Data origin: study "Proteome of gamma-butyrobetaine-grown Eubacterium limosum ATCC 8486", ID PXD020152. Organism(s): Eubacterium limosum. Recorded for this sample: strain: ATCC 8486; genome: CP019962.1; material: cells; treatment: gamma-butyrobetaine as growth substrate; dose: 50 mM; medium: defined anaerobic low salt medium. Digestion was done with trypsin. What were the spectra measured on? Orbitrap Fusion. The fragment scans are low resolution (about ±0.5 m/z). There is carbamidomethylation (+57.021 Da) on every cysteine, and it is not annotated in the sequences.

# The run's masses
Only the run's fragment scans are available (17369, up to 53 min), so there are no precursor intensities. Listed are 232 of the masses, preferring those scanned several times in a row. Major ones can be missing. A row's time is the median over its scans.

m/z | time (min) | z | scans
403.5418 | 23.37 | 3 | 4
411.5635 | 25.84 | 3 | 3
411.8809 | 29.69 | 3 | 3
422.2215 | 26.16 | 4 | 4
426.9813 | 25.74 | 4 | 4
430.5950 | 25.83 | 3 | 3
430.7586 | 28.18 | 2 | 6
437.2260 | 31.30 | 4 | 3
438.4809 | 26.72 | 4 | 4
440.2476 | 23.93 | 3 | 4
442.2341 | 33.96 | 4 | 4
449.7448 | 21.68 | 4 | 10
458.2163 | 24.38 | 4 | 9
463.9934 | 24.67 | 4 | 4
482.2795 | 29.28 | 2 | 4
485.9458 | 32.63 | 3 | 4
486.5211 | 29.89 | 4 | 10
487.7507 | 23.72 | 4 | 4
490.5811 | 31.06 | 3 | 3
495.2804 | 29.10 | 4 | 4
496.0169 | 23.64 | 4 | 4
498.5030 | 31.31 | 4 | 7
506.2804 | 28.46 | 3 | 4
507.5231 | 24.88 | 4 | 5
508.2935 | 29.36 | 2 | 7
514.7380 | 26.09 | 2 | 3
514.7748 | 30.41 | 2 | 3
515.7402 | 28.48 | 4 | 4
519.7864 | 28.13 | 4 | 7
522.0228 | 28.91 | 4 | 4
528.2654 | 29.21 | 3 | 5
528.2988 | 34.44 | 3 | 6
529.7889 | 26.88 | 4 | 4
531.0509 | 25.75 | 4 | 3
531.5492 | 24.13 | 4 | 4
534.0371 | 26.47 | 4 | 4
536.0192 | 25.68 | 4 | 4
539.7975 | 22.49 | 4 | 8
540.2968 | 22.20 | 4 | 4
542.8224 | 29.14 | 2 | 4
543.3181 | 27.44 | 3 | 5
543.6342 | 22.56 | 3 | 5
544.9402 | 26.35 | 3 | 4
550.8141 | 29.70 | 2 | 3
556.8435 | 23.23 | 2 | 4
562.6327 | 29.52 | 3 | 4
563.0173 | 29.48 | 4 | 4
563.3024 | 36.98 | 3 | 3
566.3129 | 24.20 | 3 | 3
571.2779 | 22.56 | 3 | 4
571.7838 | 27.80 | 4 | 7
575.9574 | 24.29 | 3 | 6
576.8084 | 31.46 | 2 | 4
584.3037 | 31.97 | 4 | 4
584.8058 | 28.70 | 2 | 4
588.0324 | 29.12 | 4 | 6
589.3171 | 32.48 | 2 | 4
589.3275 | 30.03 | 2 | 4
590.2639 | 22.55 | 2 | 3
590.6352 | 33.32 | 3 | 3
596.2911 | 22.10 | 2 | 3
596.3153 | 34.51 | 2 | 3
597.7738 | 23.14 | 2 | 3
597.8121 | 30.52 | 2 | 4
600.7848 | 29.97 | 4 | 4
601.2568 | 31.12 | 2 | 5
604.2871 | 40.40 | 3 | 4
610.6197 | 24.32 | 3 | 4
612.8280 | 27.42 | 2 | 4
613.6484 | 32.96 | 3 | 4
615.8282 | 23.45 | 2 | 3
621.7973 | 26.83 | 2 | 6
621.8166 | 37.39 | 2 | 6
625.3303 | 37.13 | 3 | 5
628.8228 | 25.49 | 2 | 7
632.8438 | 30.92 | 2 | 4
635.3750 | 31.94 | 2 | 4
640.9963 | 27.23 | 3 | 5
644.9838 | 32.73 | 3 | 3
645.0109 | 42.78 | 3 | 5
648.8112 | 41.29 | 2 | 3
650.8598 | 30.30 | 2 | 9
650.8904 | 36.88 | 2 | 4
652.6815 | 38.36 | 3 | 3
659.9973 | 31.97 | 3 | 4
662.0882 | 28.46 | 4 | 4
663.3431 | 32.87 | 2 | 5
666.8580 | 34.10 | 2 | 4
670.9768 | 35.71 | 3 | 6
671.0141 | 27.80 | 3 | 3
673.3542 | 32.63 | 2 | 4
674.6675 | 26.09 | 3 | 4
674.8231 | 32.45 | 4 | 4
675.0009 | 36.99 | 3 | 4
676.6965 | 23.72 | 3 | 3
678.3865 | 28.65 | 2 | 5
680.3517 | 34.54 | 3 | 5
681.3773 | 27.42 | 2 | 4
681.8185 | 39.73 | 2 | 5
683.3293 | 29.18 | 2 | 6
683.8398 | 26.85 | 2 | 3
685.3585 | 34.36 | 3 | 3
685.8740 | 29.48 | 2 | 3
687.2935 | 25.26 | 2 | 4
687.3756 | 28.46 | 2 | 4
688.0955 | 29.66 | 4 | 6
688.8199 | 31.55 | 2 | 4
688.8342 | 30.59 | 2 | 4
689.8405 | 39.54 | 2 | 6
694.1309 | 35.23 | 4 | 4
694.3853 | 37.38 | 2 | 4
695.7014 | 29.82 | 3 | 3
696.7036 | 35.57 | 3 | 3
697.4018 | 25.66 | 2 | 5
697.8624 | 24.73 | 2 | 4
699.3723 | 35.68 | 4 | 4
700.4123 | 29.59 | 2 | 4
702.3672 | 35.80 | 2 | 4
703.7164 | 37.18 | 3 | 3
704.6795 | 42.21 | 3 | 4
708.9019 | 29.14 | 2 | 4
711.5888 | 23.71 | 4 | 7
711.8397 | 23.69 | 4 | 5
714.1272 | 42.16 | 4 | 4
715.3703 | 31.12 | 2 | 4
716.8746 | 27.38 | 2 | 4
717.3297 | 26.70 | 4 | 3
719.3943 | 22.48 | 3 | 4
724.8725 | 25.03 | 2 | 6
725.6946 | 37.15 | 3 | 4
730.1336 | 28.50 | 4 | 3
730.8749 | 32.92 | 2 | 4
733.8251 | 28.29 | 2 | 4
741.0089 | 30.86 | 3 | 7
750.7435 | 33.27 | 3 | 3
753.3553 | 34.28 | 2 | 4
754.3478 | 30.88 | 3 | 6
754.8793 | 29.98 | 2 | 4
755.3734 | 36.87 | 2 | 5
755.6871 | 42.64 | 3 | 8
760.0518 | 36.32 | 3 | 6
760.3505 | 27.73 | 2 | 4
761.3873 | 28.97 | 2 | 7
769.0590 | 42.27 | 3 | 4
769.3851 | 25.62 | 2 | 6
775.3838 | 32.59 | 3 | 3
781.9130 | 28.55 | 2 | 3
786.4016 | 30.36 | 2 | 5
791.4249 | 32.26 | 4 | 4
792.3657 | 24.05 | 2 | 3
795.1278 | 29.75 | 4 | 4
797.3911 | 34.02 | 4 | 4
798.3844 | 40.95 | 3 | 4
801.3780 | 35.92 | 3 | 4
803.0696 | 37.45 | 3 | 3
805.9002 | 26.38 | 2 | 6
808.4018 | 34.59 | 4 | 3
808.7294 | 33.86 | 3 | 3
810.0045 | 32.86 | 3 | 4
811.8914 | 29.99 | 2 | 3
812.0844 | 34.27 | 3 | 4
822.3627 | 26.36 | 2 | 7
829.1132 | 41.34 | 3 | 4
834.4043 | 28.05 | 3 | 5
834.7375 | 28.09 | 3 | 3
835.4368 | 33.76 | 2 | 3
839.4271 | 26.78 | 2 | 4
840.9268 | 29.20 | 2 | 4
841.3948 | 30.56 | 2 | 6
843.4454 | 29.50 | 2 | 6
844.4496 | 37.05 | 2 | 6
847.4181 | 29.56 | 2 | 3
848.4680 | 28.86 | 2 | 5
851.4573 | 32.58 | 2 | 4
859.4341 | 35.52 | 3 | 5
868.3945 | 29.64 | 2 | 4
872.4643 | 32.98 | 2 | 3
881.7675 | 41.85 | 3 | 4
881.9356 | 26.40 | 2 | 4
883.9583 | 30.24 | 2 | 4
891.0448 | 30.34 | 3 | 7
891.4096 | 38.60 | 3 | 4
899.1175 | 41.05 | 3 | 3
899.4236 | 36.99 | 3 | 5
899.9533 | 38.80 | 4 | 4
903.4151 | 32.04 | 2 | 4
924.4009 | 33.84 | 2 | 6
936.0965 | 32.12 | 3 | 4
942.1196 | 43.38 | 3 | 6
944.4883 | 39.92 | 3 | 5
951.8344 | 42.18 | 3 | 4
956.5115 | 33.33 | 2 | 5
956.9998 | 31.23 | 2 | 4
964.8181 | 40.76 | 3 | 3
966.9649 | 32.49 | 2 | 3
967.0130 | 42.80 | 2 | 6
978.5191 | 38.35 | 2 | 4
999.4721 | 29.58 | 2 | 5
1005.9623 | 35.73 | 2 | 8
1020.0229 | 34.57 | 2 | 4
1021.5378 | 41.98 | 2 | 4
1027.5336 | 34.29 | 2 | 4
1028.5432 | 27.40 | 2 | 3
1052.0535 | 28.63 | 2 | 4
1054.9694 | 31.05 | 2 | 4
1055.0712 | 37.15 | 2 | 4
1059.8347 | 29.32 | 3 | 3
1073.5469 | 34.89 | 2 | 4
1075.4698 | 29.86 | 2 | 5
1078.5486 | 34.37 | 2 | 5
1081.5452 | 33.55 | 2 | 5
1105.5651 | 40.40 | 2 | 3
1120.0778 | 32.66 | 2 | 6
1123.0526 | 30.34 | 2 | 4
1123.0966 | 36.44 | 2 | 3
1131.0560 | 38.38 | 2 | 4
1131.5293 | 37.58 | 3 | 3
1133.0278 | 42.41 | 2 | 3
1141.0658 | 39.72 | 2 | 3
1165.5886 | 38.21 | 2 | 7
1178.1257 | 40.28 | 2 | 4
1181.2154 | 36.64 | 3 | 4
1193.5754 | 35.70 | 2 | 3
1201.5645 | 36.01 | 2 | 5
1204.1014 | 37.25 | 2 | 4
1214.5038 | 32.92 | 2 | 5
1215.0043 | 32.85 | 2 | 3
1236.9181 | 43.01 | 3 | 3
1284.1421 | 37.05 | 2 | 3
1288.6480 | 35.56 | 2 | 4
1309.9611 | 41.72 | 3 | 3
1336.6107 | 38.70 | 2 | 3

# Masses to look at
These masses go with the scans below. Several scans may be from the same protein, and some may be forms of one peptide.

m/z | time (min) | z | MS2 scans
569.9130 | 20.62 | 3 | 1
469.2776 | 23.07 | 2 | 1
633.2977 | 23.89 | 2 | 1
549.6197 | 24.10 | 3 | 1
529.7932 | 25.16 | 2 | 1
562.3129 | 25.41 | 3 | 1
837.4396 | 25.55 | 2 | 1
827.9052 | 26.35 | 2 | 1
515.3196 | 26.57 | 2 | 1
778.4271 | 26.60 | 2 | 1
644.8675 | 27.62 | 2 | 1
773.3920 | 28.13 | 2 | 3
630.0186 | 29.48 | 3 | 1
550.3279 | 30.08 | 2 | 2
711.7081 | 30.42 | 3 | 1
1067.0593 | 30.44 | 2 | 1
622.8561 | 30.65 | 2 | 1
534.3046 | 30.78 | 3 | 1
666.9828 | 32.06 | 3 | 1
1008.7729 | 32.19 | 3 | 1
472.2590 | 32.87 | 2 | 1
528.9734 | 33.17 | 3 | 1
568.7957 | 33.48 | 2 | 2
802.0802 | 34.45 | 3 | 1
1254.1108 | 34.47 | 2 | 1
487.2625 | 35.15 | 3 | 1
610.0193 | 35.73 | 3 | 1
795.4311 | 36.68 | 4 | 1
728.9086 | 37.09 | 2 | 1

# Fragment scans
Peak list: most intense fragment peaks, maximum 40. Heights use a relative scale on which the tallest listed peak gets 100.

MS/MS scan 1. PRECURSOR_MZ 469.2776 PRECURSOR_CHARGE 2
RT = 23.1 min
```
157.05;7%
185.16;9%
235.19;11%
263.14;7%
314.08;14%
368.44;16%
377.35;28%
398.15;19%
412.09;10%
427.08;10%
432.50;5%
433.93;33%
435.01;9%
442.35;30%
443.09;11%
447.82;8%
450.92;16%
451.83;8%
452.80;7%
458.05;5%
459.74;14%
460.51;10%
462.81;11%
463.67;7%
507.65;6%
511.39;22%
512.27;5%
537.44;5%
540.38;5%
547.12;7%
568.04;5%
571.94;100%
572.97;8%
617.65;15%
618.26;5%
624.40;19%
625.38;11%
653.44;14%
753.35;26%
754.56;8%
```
Ions assigned:
y8++ 433.93
y7++ 377.35
y7 753.35
y5 511.39
y4 398.15
y6 624.40
b3 314.08
b4 427.08
b2 185.16
a2 157.05
b5 540.38
Top hit: ALEIIGHGK (prob. 0.50) / AIEIIGHGK (prob. 0.50)
From: Pyruvate kinase (B2M23_14070, A0AAC9QVP6)

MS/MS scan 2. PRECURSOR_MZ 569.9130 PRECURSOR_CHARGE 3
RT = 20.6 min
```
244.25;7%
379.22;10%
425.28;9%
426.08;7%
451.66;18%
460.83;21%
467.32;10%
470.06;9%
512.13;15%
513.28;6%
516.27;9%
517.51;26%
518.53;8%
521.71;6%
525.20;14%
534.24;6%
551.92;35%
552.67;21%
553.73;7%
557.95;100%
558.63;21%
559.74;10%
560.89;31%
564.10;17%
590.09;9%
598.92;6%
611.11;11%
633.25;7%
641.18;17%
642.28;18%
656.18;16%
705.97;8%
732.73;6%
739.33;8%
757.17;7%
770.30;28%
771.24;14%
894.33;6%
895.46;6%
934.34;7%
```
Ions assigned:
y6 770.30
b8-H2O++ 460.83
b11++ 642.28
prec-H2O+++ 564.10
y5 641.18
b6-H2O 656.18
y4 512.13
y6 iso1 771.24
b9-H2O++ 525.20
y10++ 611.11
b7-H2O++ 379.22
y7++ 467.32
y3 425.28
b8++ or b4-H2O 470.06
b11-H2O++ 633.25
b10++ 598.92
b9++ 534.24
y4 iso1 513.28
Top hit: EKETGETYEESYDK (prob. 0.99)
From: CoA-disulfide reductase (B2M23_09010, A0AAC9QU30)

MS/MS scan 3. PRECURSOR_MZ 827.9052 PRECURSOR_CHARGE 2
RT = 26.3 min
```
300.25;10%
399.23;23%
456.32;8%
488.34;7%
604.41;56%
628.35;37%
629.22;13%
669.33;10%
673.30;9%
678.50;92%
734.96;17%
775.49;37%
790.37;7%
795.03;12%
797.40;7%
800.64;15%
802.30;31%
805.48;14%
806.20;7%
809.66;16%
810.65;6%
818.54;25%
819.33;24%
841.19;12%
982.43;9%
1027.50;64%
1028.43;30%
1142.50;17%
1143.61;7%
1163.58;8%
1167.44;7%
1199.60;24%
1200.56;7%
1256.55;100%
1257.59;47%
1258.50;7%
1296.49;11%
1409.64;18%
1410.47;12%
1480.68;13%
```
Ions assigned:
y12 1256.55
y13++ 678.50
y9 1027.50
y12 iso1 1257.59
b7 628.35
y7 802.30
y9 iso1 1028.43
y11 1199.60
b4 399.23
b14 1409.64
y14++ 734.96
y10 1142.50
b15 1480.68
b7 iso1 629.22
b14 iso1 1410.47
b13 1296.49
b3 300.25
y13-H2O++ 669.33
b10 982.43
y6 673.30
b5 456.32
y4 488.34
b12 1167.44
y11 iso1 1200.56
y10 iso1 1143.61
Top hit: DALVGGDPQENAEIAR (prob. 0.99)
From: Anthranilate phosphoribosyltransferase (trpD, A0A6N3G7Q1)

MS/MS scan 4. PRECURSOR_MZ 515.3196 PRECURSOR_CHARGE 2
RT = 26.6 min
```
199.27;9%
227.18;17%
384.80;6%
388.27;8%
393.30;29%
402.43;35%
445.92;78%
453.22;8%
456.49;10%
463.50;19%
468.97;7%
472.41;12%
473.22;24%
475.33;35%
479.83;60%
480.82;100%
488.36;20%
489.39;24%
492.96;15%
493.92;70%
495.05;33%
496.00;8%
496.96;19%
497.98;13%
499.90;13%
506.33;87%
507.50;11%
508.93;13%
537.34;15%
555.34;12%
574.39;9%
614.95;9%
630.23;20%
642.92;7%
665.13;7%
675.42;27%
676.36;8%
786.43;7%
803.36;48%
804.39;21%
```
Ions assigned:
prec-H2O++ 506.33
y8 803.36
y8++ 402.43
y5 475.33
y7 675.42
y8 iso1 804.39
b2 227.18
b5-H2O 537.34
b5 555.34
b4 456.49
a2 199.27
y6 574.39
y4 388.27
y7 iso1 676.36
y8-NH3 786.43
Top hit: LLQTVSGLAK (prob. 0.99)
From: CoA-disulfide reductase (B2M23_09010, A0AAC9QU30)

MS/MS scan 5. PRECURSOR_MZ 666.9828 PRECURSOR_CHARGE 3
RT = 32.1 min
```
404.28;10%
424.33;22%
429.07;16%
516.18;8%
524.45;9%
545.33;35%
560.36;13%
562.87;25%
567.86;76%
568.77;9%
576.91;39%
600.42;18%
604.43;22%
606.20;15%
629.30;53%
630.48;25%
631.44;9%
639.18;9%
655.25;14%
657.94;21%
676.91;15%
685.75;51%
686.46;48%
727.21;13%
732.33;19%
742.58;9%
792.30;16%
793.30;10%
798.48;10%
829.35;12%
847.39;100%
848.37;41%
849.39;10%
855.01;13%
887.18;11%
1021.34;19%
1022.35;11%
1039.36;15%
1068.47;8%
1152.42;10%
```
Ions assigned:
y9 847.39
b10-H2O++ 567.86
b6 629.30
y13++ 685.75
y9 iso1 848.37
b10++ 576.91
b6 iso1 630.48
y12++ 604.43
y9++ 424.33
y8 732.33
b7 792.30
y13-H2O++ 676.91
b9 1039.36
y6 560.36
b16++ 855.01
y9-H2O 829.35
y4 404.28
b10 1152.42
b7 iso1 793.30
y11++ 524.45
y14++ 742.58
b5 516.18
Top hit: IDGTEIYCSIDN[+0.9840]GGVLGSK (prob. 0.95)
From: Pyruvate kinase (B2M23_14070, A0AAC9QVP6)

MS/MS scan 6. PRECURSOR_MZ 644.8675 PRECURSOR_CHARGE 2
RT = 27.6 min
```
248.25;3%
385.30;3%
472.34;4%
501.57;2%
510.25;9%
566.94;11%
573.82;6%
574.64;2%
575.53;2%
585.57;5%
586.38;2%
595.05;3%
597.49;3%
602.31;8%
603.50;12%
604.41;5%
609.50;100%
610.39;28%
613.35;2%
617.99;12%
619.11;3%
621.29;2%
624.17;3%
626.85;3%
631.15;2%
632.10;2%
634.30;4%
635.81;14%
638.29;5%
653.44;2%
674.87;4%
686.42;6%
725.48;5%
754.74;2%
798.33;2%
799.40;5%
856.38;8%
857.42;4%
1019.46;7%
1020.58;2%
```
Ions assigned:
prec-H2O++ 635.81
b6 603.50
y10++ 566.94
y9++ 510.25
y8 856.38
y9 1019.46
b6 iso1 604.41
y8 iso1 857.42
y3 385.30
y2 248.25
y9 iso1 1020.58
Top hit: GVIYGLTLSHTK (prob. 0.99)
From: Carbohydrate kinase (B2M23_10880, A0AAC9QUM3)

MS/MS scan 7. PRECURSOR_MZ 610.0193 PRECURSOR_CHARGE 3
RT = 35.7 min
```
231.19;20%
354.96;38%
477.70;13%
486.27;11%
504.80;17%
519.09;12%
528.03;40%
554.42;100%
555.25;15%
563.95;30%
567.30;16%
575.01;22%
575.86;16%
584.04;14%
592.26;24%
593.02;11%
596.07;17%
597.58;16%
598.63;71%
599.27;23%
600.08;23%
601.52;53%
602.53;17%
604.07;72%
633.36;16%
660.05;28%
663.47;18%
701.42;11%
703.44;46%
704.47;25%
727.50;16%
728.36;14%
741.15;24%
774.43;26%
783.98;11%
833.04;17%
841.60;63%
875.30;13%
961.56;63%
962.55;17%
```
Ions assigned:
b11-H2O++ 554.42
prec-H2O+++ 604.07
b12++ 598.63
b16++ 841.60
y6 703.44
b10++ 528.03
y7 774.43
y6 iso1 704.47
b13++ 663.47
b7 or b14++ 727.50
b9++ 477.70
y8 875.30
Top hit: KAVLESVILTAAEQDLK (prob. 0.90)
From: Uncharacterized protein (B2M23_05275, A0AAC9QSS2)

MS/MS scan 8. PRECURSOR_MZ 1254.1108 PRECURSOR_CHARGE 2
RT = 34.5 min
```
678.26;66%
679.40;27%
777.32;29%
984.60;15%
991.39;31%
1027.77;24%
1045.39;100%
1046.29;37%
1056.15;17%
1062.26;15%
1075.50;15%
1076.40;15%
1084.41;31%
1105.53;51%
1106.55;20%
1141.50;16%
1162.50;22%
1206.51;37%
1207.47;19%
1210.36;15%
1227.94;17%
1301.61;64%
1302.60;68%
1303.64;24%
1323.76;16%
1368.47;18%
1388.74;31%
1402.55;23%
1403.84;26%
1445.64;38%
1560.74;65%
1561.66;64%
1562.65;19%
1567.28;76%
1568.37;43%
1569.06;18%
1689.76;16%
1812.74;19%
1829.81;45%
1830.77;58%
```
Ions assigned:
b9-NH3 1045.39
y7 678.26
y16 1560.74
y13 1301.61
y16 iso1 1561.66
b17 iso1 1830.77
y11 1105.53
b17 1829.81
y15 1445.64
b9-NH3 iso1 1046.29
b11 1206.51
y10 991.39
y21++ 1084.41
y14 1388.74
y8 777.32
y7 iso1 679.40
b13 1402.55
y11 iso1 1106.55
b11 iso1 1207.47
b17-NH3 1812.74
b9 1062.26
Top hit: NIIDSFEQN[+0.9840]GSPVNTIVGCGGVTK (prob. 0.90)
From: Carbohydrate kinase (B2M23_10880, A0AAC9QUM3)

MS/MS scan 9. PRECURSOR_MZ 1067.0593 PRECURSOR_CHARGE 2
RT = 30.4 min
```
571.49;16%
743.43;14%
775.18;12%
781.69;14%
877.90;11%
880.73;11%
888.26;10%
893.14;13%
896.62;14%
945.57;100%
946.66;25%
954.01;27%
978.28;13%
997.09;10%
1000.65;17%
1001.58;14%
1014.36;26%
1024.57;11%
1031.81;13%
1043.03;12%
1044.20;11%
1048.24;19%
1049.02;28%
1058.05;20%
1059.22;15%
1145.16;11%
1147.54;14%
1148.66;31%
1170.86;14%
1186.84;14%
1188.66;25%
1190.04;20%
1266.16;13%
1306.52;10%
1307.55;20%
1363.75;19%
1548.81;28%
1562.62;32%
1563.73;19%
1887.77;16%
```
Ions assigned:
b14 1562.62
y14 1548.81
y17++ 954.01
prec-H2O++ 1058.05
y12 1363.75
b14 iso1 1563.73
y9 1000.65
y5 571.49
b17 1887.77
y7 743.43
y10 1147.54
y9 iso1 1001.58
y14++ 775.18
Top hit: LINEDNASEFKEGDILVVK (prob. 0.99)
From: Pyruvate kinase (B2M23_14070, A0AAC9QVP6)

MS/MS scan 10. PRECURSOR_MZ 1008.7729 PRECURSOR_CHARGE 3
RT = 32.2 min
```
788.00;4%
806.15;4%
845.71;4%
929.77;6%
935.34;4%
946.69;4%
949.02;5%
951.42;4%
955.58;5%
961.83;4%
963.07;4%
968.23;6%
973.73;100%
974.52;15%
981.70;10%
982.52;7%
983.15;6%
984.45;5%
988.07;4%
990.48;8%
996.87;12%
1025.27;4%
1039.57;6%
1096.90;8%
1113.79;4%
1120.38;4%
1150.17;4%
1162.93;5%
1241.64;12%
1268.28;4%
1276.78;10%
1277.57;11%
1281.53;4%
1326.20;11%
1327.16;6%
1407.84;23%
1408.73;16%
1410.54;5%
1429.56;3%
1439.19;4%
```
Ions assigned:
y24++ 1407.84
y23++ 1326.20
y22++ 1276.78
y17++ 1039.57
y13++ 788.00
y16++ 946.69
Top hit: AHYVACEGGWSDDFFNQAGLEDYKDK via the M+2 peak (prob. 0.85) / other (prob. 0.15)
From: Carbohydrate kinase (B2M23_10880, A0AAC9QUM3)

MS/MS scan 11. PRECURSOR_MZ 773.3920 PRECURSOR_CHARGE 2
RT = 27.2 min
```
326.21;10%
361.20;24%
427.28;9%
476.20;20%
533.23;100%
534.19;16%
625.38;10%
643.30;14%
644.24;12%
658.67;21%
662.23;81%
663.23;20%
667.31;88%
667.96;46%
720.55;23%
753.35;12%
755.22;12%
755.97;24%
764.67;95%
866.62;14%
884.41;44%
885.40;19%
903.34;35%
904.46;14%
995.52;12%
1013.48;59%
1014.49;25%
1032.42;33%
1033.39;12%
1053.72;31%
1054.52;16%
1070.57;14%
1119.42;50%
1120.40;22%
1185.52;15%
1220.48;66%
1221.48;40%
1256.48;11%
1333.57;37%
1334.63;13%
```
Ions assigned:
y5 533.23
prec-H2O++ 764.67
y12++ 667.31
y6 662.23
y11 1220.48
b9 1013.48
y10 1119.42
b8 884.41
y11 iso1 1221.48
y12 1333.57
y8 903.34
y9 1032.42
b9 iso1 1014.49
y3 361.20
y10 iso1 1120.40
y6 iso1 663.23
y4 476.20
y5 iso1 534.19
b11 1185.52
y8 iso1 904.46
b6 643.30
b10 1070.57
y12 iso1 1334.63
b9-H2O 995.52
y9 iso1 1033.39
b7-H2O 753.35
b12 1256.48
b3 326.21
b6-H2O 625.38
b4 427.28
Top hit: IVLTSEQIEGDADR (prob. 0.99)
From: Pyruvate kinase (B2M23_14070, A0AAC9QVP6)

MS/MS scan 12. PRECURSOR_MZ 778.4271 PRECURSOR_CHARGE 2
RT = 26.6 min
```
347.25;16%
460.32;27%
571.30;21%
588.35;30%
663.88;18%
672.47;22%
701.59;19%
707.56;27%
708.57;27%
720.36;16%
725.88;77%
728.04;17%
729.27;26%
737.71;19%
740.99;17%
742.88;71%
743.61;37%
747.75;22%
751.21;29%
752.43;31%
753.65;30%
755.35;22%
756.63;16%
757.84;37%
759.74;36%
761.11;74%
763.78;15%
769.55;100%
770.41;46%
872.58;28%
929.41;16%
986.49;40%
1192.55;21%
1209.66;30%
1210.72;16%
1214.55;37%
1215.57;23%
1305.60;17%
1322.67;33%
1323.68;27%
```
Ions assigned:
prec-H2O++ 769.55
y10 986.49
y12 1214.55
b13 1322.67
b12 1209.66
y5 588.35
y8 872.58
b13 iso1 1323.68
y4 460.32
y14++ 729.27
y12 iso1 1215.57
y13++ 672.47
y5-NH3 571.30
b12-NH3 1192.55
y6 701.59
b13-NH3 1305.60
y3 347.25
b12 iso1 1210.72
y9 929.41
Top hit: VLENNGGGNIQIISK (prob. 0.99)
From: Pyruvate kinase (B2M23_14070, A0AAC9QVP6)

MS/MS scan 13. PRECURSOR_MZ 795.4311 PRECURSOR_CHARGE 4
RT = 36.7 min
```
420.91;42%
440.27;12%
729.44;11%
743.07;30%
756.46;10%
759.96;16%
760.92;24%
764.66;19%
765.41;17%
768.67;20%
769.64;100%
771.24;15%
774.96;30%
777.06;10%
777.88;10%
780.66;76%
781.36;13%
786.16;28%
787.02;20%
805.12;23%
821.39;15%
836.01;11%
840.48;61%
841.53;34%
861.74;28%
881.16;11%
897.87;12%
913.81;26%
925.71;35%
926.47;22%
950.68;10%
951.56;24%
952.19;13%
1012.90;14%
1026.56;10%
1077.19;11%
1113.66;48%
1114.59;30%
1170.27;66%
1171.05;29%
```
Ions assigned:
y14++ 769.64
b24++ 1170.27
y8 840.48
b12 or b23++ 1113.66
y8++ 420.91
y18++ 925.71
y8 iso1 841.53
y16++ 861.74
b17++ 786.16
y15++ 805.12
b18++ 821.39
b8-H2O 781.36
b5 440.27
b16++ 729.44
y21++ 1077.19
y22+++ 756.46
b17-H2O++ 777.06
b11 1026.56
Top hit: AAAIITEEGGLSSEGAIAGLHYNIPVIVGVEK (prob. 0.90)
From: Pyruvate kinase (B2M23_14070, A0AAC9QVP6)

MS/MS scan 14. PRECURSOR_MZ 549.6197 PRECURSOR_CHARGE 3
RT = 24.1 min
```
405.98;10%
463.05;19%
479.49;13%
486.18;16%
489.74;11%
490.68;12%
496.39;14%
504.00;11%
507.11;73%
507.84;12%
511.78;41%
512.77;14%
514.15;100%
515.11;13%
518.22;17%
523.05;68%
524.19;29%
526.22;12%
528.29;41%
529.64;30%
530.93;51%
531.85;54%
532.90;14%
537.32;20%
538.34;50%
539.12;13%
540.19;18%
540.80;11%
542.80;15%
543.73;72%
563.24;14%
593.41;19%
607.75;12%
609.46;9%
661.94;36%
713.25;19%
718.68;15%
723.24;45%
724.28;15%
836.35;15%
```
Ions assigned:
prec-H2O+++ 543.73
y8 723.24
y15+++ 511.78
y13++ 661.94
y12++ 593.41
b8++ 463.05
b9++ 542.80
y14++ 718.68
y9 836.35
y8 iso1 724.28
y7 563.24
Top hit: NPLHIHVICGGSGASK (prob. 0.90)
From: ABC transporter ATP-binding protein (PTZ04_11805, A0ABT5UPT3)

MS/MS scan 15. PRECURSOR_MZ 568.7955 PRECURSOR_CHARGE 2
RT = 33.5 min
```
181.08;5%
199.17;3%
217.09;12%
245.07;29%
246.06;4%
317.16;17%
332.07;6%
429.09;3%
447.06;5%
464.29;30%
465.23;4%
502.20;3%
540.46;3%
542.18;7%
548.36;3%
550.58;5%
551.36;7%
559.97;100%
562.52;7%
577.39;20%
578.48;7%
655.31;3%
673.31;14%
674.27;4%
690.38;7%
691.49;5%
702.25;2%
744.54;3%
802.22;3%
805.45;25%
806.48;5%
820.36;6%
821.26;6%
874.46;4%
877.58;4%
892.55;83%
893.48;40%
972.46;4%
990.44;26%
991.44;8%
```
Ions assigned:
prec-H2O++ 559.97
y8 892.55
y8 iso1 893.48
y4 464.29
b2 245.07
b9 990.44
y7 805.45
y5 577.39
y3 317.16
b6 673.31
a2 217.09
b9 iso1 991.44
y6 690.38
b5-H2O 542.18
y5 iso1 578.48
b7 820.36
b3 332.07
b4 447.06
y7 iso1 806.48
b9-H2O 972.46
y4 iso1 465.23
y8-H2O 874.46
b6 iso1 674.27
b4-H2O 429.09
b6-H2O 655.31
Top hit: DESDLIFGIK (prob. 0.99)
From: Pyruvate kinase (B2M23_14070, A0AAC9QVP6)

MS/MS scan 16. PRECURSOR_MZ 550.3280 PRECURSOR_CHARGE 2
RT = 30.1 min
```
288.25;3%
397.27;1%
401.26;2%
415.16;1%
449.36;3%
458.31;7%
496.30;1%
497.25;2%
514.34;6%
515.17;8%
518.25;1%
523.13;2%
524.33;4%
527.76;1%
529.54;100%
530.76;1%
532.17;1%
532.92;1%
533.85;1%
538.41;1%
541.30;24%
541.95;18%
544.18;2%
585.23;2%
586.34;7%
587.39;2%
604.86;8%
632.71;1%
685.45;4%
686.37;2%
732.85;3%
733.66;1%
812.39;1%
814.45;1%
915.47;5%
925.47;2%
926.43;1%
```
Ions assigned:
prec-H2O++ 541.30
y4 515.17
y8++ 458.31
y5 586.34
b5 514.34
y8 915.47
y6 685.45
y2 288.25
y8-H2O++ 449.36
y5 iso1 587.39
y6 iso1 686.37
Top hit: LATEVANILR (prob. 0.99)
From: Large ribosomal subunit protein uL13 (rplM, A0AAC9W2N6)

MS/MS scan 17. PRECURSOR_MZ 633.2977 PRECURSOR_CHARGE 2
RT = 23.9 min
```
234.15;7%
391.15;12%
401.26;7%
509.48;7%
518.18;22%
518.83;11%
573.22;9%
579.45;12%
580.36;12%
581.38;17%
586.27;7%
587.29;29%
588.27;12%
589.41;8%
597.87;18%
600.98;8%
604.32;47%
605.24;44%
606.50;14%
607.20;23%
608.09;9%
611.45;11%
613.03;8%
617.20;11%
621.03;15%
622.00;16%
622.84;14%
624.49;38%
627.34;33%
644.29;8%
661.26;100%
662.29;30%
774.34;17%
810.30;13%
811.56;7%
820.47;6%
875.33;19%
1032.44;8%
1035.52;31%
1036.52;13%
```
Ions assigned:
y7 661.26
y6 604.32
prec-H2O++ 624.49
y10 1035.52
b6 662.29
b5-H2O or y6-NH3 587.29
y10++ 518.18
y9 875.33
y8 774.34
y10 iso1 1036.52
b3 391.15
b10 1032.44
y2 234.15
y6-H2O 586.27
Top hit: MVCTLGPASDSK (prob. 0.99)
From: Pyruvate kinase (B2M23_14070, A0AAC9QVP6)

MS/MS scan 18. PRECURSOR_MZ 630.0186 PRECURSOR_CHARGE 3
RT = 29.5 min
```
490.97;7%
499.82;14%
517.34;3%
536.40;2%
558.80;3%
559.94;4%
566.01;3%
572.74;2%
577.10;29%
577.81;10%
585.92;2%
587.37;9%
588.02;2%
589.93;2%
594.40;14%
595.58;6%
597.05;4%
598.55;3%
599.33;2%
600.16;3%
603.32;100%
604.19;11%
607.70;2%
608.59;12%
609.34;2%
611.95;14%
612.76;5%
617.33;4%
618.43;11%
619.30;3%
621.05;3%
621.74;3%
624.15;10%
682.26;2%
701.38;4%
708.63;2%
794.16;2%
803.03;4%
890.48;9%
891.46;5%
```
Ions assigned:
y9++ 499.82
b12++ 594.40
prec-H2O+++ 624.15
b9 890.48
y5 587.37
b9 iso1 891.46
y15++ 803.03
y6 701.38
Top hit: VLADHLAGLPTVNNGLQR (prob. 0.90)
From: CoA-disulfide reductase (B2M23_09010, A0AAC9QU30)

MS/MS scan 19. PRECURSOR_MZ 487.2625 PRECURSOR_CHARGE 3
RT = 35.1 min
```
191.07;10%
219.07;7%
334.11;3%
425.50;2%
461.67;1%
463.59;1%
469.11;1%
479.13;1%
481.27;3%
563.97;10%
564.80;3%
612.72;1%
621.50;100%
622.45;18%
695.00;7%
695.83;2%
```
Ions assigned:
y10++ 621.50
a2 191.07
y9++ 563.97
y11++ 695.00
b2 219.07
b3 334.11
Top hit: AFDFEIAQILHR (prob. 0.90)
From: CoA-disulfide reductase (B2M23_09010, A0AAC9QU30)

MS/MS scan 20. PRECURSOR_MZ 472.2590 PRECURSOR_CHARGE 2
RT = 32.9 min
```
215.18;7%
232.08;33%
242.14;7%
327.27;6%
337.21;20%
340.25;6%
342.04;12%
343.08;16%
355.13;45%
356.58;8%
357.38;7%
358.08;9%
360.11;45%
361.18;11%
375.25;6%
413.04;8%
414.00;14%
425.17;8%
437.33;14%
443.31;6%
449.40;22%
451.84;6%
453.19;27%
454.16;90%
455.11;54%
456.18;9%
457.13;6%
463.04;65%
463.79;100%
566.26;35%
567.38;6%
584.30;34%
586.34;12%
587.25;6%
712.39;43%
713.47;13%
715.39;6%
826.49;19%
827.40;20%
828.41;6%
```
Ions assigned:
prec-H2O++ 463.04
y3 360.11
b6 712.39
b5-H2O 566.26
b5 584.30
y2 232.08
b4-H2O 453.19
b7 826.49
y3-NH3 343.08
b6 iso1 713.47
y5 586.34
y3 iso1 361.18
b3 358.08
y2-NH3 215.18
y6 715.39
b3-H2O 340.25
a4 443.31
y5 iso1 587.25
b5-H2O iso1 567.38
Top hit: EVELLQNV (prob. 0.99)
From: Probable endonuclease 4 (nfo, A0ABT5UNM3)

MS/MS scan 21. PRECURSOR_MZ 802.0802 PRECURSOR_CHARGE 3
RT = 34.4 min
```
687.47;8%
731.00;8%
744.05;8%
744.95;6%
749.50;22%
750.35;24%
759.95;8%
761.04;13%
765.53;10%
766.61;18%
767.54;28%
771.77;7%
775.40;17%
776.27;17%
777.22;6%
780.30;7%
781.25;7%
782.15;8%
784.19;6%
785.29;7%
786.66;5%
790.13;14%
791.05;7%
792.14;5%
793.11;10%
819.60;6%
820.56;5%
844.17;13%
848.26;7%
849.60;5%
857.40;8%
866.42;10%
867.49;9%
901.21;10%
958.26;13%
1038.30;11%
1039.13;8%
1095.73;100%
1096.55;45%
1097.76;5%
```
Ions assigned:
y20++ 1095.73
y16++ 844.17
y18++ 958.26
y19++ 1038.30
b14-H2O++ 765.53
y14++ 744.05
y8 857.40
y20+++ 731.00
y13++ 687.47
Top hit: TLDCDLSILTMGVKPESGLAQR (prob. 0.90)
From: CoA-disulfide reductase (B2M23_09010, A0AAC9QU30)

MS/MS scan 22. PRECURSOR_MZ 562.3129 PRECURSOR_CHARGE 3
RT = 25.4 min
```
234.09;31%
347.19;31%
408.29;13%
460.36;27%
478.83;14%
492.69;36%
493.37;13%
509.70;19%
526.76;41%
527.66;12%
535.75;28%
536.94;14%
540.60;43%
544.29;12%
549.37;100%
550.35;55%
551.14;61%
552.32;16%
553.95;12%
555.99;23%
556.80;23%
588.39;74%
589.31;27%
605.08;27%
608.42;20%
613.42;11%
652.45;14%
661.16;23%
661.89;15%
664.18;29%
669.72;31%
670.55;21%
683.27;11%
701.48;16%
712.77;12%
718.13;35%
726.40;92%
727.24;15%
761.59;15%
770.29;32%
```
Against scan 12, the neutral mass is about 129.08 Da heavier. Recurring here: scan 12's y3, y4, y5 and y6.
Ions assigned:
b11++ 549.37
b14++ 726.40
y5 588.39
y11++ 551.14
b10++ 492.69
b15++ 770.29
y3 347.19
y2 234.09
b13++ 669.72
y4 460.36
y5 iso1 589.31
y12++ 608.42
y6 701.48
y7++ 408.29
b12++ 613.42
Top hit: KVLENN[+0.9840]GGGNIQIISK (prob. 0.80) / KVLEN[+0.9840]NGGGNIQIISK (prob. 0.10)
From: Pyruvate kinase (B2M23_14070, A0AAC9QVP6)

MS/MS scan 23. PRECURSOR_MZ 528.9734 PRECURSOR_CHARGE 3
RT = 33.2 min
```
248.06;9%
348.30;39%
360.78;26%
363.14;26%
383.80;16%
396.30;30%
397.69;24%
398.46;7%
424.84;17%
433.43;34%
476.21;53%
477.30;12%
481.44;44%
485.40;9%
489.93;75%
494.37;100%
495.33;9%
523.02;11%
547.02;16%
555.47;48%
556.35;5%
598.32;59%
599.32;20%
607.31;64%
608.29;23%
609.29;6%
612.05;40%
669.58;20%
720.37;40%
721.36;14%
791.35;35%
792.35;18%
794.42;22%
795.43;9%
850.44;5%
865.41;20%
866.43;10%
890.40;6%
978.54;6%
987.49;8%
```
Ions assigned:
y9++ 494.37
b9++ 489.93
y5 607.31
b5 598.32
y4 476.21
b10++ 555.47
y6 720.37
b11++ 612.05
b6++ 348.30
y7 791.35
b8++ 433.43
y7++ 396.30
y3 363.14
y6++ 360.78
b7++ 397.69
y5 iso1 608.29
b7 794.42
b8 865.41
b5 iso1 599.32
b12++ 669.58
y7 iso1 792.35
y6 iso1 721.36
y4 iso1 477.30
prec-H2O+++ 523.02
b8 iso1 866.43
y2 248.06
y9-H2O++ or b4 485.40
b7 iso1 795.43
y9 987.49
b9 978.54
y8 890.40
Top hit: KELNIPVALMLDTK (prob. 0.99)
From: Pyruvate kinase (B2M23_14070, A0AAC9QVP6)

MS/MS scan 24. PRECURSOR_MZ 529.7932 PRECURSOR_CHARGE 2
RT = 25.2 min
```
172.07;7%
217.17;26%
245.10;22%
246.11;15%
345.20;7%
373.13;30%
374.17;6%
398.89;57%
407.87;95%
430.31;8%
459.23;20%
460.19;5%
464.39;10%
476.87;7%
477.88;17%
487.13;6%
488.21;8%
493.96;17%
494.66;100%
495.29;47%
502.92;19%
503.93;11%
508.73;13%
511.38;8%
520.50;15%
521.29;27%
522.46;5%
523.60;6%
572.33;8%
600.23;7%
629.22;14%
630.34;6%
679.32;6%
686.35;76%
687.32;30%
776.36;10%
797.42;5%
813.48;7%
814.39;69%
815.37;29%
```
Ions assigned:
y8++ 407.87
y7 686.35
y8 814.39
y7 iso1 687.32
b3 373.13
y8 iso1 815.37
a2 217.17
b2 245.10
y4 459.23
y2 246.11
y6 629.22
y9++ 464.39
y5 572.33
b4 430.31
b6 600.23
b8 813.48
y6 iso1 630.34
b3 iso1 374.17
b5 487.13
y8-NH3 797.42
y4 iso1 460.19
Top hit: MIQGGLNVAR (prob. 0.99)
From: Pyruvate kinase (B2M23_14070, A0AAC9QVP6)

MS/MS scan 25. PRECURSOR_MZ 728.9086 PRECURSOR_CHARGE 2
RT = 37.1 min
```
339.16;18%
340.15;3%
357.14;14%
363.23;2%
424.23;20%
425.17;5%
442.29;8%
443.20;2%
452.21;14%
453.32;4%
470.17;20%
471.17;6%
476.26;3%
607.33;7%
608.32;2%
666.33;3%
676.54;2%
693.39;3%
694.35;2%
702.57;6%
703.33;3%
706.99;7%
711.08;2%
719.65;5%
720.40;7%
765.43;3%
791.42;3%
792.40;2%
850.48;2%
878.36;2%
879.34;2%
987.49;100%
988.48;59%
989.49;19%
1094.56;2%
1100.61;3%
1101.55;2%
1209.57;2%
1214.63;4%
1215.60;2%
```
Relative to scan 23, this peptide measures about 128.10 Da lighter. Recurring here: scan 23's y3, y4, y5, y7 and y9. Shifted by that mass: scan 23's b5 to 470.17 (b4 here), b7 to 666.33 (b6 here), b9 to 850.48 (b8 here).
Ions assigned:
y9 987.49
y9 iso1 988.48
b4 470.17
b3-H2O 339.16
b4-H2O 452.21
b3 357.14
a4 442.29
y5 607.33
b4 iso1 471.17
y11 1214.63
y7 791.42
y4 476.26
y10 1100.61
b6 666.33
b8 850.48
b11 1209.57
y3 363.23
y11 iso1 1215.60
b10 1094.56
y7 iso1 792.40
y5 iso1 608.32
y10 iso1 1101.55
Top hit: ELNIPVALMLDTK (prob. 0.99)
From: Pyruvate kinase (B2M23_14070, A0AAC9QVP6)

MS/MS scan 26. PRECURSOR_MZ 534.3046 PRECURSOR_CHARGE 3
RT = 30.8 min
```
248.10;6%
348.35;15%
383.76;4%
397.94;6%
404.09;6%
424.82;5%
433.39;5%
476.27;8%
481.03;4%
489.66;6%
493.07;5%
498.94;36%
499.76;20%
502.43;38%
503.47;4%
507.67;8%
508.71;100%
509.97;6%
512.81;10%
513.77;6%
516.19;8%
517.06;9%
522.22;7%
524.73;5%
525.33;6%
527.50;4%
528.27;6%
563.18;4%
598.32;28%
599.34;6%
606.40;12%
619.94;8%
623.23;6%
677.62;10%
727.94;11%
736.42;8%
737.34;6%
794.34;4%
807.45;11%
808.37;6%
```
Against scan 23, the neutral mass is about 15.99 Da heavier. Recurring here: that scan's b5, b6++, b7++, b8++, y2 and y4. Shifted by that mass, divided by the ion's charge: scan 23's b11++ to 619.94, b12++ to 677.62, y5 to 623.23, y6 to 736.42, y7 to 807.45.
Ions assigned:
y9++ 502.43
b5 598.32
b6++ 348.35
y5-NH3 606.40
y7 807.45
b13++ or y13-H2O++ 727.94
b12++ 677.62
y6 736.42
b11++ 619.94
y4 476.27
b5 iso1 599.34
b7++ 397.94
y5 623.23
y7 iso1 808.37
y2 248.10
b8++ 433.39
Top hit: KELNIPVALM[+15.9949]LDTK (prob. 0.99)
From: Pyruvate kinase (B2M23_14070, A0AAC9QVP6)

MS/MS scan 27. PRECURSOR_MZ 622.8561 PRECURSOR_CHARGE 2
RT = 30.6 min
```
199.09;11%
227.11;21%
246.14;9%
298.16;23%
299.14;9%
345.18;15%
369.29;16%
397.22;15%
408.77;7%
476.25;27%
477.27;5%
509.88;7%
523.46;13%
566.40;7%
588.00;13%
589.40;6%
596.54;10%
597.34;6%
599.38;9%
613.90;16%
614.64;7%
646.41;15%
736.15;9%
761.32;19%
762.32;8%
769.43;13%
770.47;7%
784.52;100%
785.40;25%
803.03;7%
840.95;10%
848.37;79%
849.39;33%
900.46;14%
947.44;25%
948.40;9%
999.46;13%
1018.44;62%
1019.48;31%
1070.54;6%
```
Ions assigned:
y8 848.37
y10 1018.44
y8 iso1 849.39
y10 iso1 1019.48
y4 476.25
y9 947.44
b3 298.16
b2 227.11
y7 761.32
prec-H2O++ 613.90
a4 369.29
b4 397.22
y3 345.18
y6 646.41
b9 900.46
b10 999.46
b8 769.43
a2 199.09
y9 iso1 948.40
y2 246.14
b6 599.38
y7 iso1 762.32
y11++ 566.40
b8 iso1 770.47
y10++ 509.88
y5 589.40
b11 1070.54
y4 iso1 477.27
Top hit: ILAVSDGIMVAR (prob. 0.99)
From: Pyruvate kinase (B2M23_14070, A0AAC9QVP6)

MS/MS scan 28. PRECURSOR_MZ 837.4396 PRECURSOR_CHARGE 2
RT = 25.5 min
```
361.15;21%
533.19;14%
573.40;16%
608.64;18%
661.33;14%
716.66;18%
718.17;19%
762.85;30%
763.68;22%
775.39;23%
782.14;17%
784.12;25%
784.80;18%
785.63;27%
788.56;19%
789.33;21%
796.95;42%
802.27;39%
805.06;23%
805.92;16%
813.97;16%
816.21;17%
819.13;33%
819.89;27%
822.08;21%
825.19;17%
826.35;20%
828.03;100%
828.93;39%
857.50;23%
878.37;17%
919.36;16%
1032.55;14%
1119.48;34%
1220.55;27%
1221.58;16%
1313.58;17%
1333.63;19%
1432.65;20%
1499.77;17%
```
Against scan 11, the neutral mass is about 128.10 Da heavier. The peaks in common include scan 11's y3, y5, y9, y10, y11 and y12. Shifted by that mass: that scan's b11 to 1313.58 (b12 here).
Ions assigned:
prec-H2O++ 828.03
y10 1119.48
y11 1220.55
y7 775.39
y3 361.15
y13 1432.65
y12 1333.63
b12 1313.58
b14 1499.77
y11 iso1 1221.58
y9 1032.55
y5 533.19
Top hit: KIVLTSEQIEGDADR (prob. 0.99)
From: Pyruvate kinase (B2M23_14070, A0AAC9QVP6)

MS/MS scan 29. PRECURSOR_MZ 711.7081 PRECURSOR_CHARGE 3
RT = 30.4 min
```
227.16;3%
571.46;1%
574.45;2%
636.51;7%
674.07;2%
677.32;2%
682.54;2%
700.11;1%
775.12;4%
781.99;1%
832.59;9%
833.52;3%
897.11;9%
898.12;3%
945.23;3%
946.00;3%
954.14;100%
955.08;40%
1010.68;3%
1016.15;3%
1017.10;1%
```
Same neutral mass as scan 9, at another charge and at about the same time. The peaks in common include scan 9's y5, y14++ and y17++.
Ions assigned:
y17++ 954.14
y16++ 897.11
y15++ 832.59
y17+++ 636.51
y14++ 775.12
y18++ 1010.68
b2 227.16
y10++ 574.45
y5 571.46
Top hit: LINEDNASEFKEGDILVVK (prob. 0.90)
From: Pyruvate kinase (B2M23_14070, A0AAC9QVP6)

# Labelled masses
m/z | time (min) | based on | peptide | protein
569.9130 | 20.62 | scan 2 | EKETGETYEESYDK | CoA-disulfide reductase (A0AAC9QU30)
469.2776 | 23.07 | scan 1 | ALEIIGHGK (I or L uncertain) | Pyruvate kinase (A0AAC9QVP6)
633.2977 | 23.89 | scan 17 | MVCTLGPASDSK | Pyruvate kinase (A0AAC9QVP6)
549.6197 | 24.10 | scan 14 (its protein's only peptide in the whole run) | NPLHIHVICGGSGASK | ABC transporter ATP-binding protein (A0ABT5UPT3) (rests on one peptide)
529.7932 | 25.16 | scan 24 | MIQGGLNVAR | Pyruvate kinase (A0AAC9QVP6)
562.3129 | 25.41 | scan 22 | KVLENN[+0.9840]GGGNIQIISK (site uncertain) | Pyruvate kinase (A0AAC9QVP6)
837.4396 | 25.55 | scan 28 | KIVLTSEQIEGDADR | Pyruvate kinase (A0AAC9QVP6)
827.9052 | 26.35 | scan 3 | DALVGGDPQENAEIAR | trpD
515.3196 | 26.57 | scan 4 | LLQTVSGLAK | CoA-disulfide reductase (A0AAC9QU30)
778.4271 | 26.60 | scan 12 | VLENNGGGNIQIISK | Pyruvate kinase (A0AAC9QVP6)
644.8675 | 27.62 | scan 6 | GVIYGLTLSHTK | Carbohydrate kinase (A0AAC9QUM3)
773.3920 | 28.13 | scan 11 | IVLTSEQIEGDADR | Pyruvate kinase (A0AAC9QVP6)
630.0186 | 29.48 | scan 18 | VLADHLAGLPTVNNGLQR | CoA-disulfide reductase (A0AAC9QU30)
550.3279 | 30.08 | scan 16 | LATEVANILR | rplM
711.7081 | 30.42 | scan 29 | LINEDNASEFKEGDILVVK | Pyruvate kinase (A0AAC9QVP6)
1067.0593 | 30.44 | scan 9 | LINEDNASEFKEGDILVVK | Pyruvate kinase (A0AAC9QVP6)
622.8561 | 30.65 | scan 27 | ILAVSDGIMVAR | Pyruvate kinase (A0AAC9QVP6)
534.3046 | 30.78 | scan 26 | KELNIPVALM[+15.9949]LDTK | Pyruvate kinase (A0AAC9QVP6)
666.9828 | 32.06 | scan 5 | IDGTEIYCSIDN[+0.9840]GGVLGSK | Pyruvate kinase (A0AAC9QVP6)
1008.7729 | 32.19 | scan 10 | AHYVACEGGWSDDFFNQAGLEDYKDK via the M+2 peak | Carbohydrate kinase (A0AAC9QUM3)
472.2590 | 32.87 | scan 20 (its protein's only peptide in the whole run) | EVELLQNV | nfo (rests on one peptide)
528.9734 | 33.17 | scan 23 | KELNIPVALMLDTK | Pyruvate kinase (A0AAC9QVP6)
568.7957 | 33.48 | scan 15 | DESDLIFGIK | Pyruvate kinase (A0AAC9QVP6)
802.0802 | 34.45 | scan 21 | TLDCDLSILTMGVKPESGLAQR | CoA-disulfide reductase (A0AAC9QU30)
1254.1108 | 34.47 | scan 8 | NIIDSFEQN[+0.9840]GSPVNTIVGCGGVTK | Carbohydrate kinase (A0AAC9QUM3)
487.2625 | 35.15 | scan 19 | AFDFEIAQILHR | CoA-disulfide reductase (A0AAC9QU30)
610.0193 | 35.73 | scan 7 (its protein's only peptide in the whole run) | KAVLESVILTAAEQDLK | Uncharacterized protein (A0AAC9QSS2) (rests on one peptide)
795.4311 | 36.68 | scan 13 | AAAIITEEGGLSSEGAIAGLHYNIPVIVGVEK | Pyruvate kinase (A0AAC9QVP6)
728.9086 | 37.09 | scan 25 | ELNIPVALMLDTK | Pyruvate kinase (A0AAC9QVP6)

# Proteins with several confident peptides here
- Scans 1, 5, 9, 11, 12, 13, 15, 17, 22, 23, 24, 25, 26, 27, 28 and 29: 14 peptides of Pyruvate kinase (B2M23_14070, A0AAC9QVP6). These scans cover residues 6-17, 23-32, 55-68, 89-103, 135-153, 172-181, 203-218, 231-242, 490-508 and 521-561 of its 580 residues.
- Scans 2, 4, 18, 19 and 21: 5 peptides of CoA-disulfide reductase (B2M23_09010, A0AAC9QU30). These scans cover residues 59-68, 94-107, 189-200, 232-253 and 316-333 of its 560 residues.
- Scans 6, 8 and 10: 3 peptides of Carbohydrate kinase (B2M23_10880, A0AAC9QUM3). These scans cover residues 183-208, 363-374 and 391-414 of its 501 residues.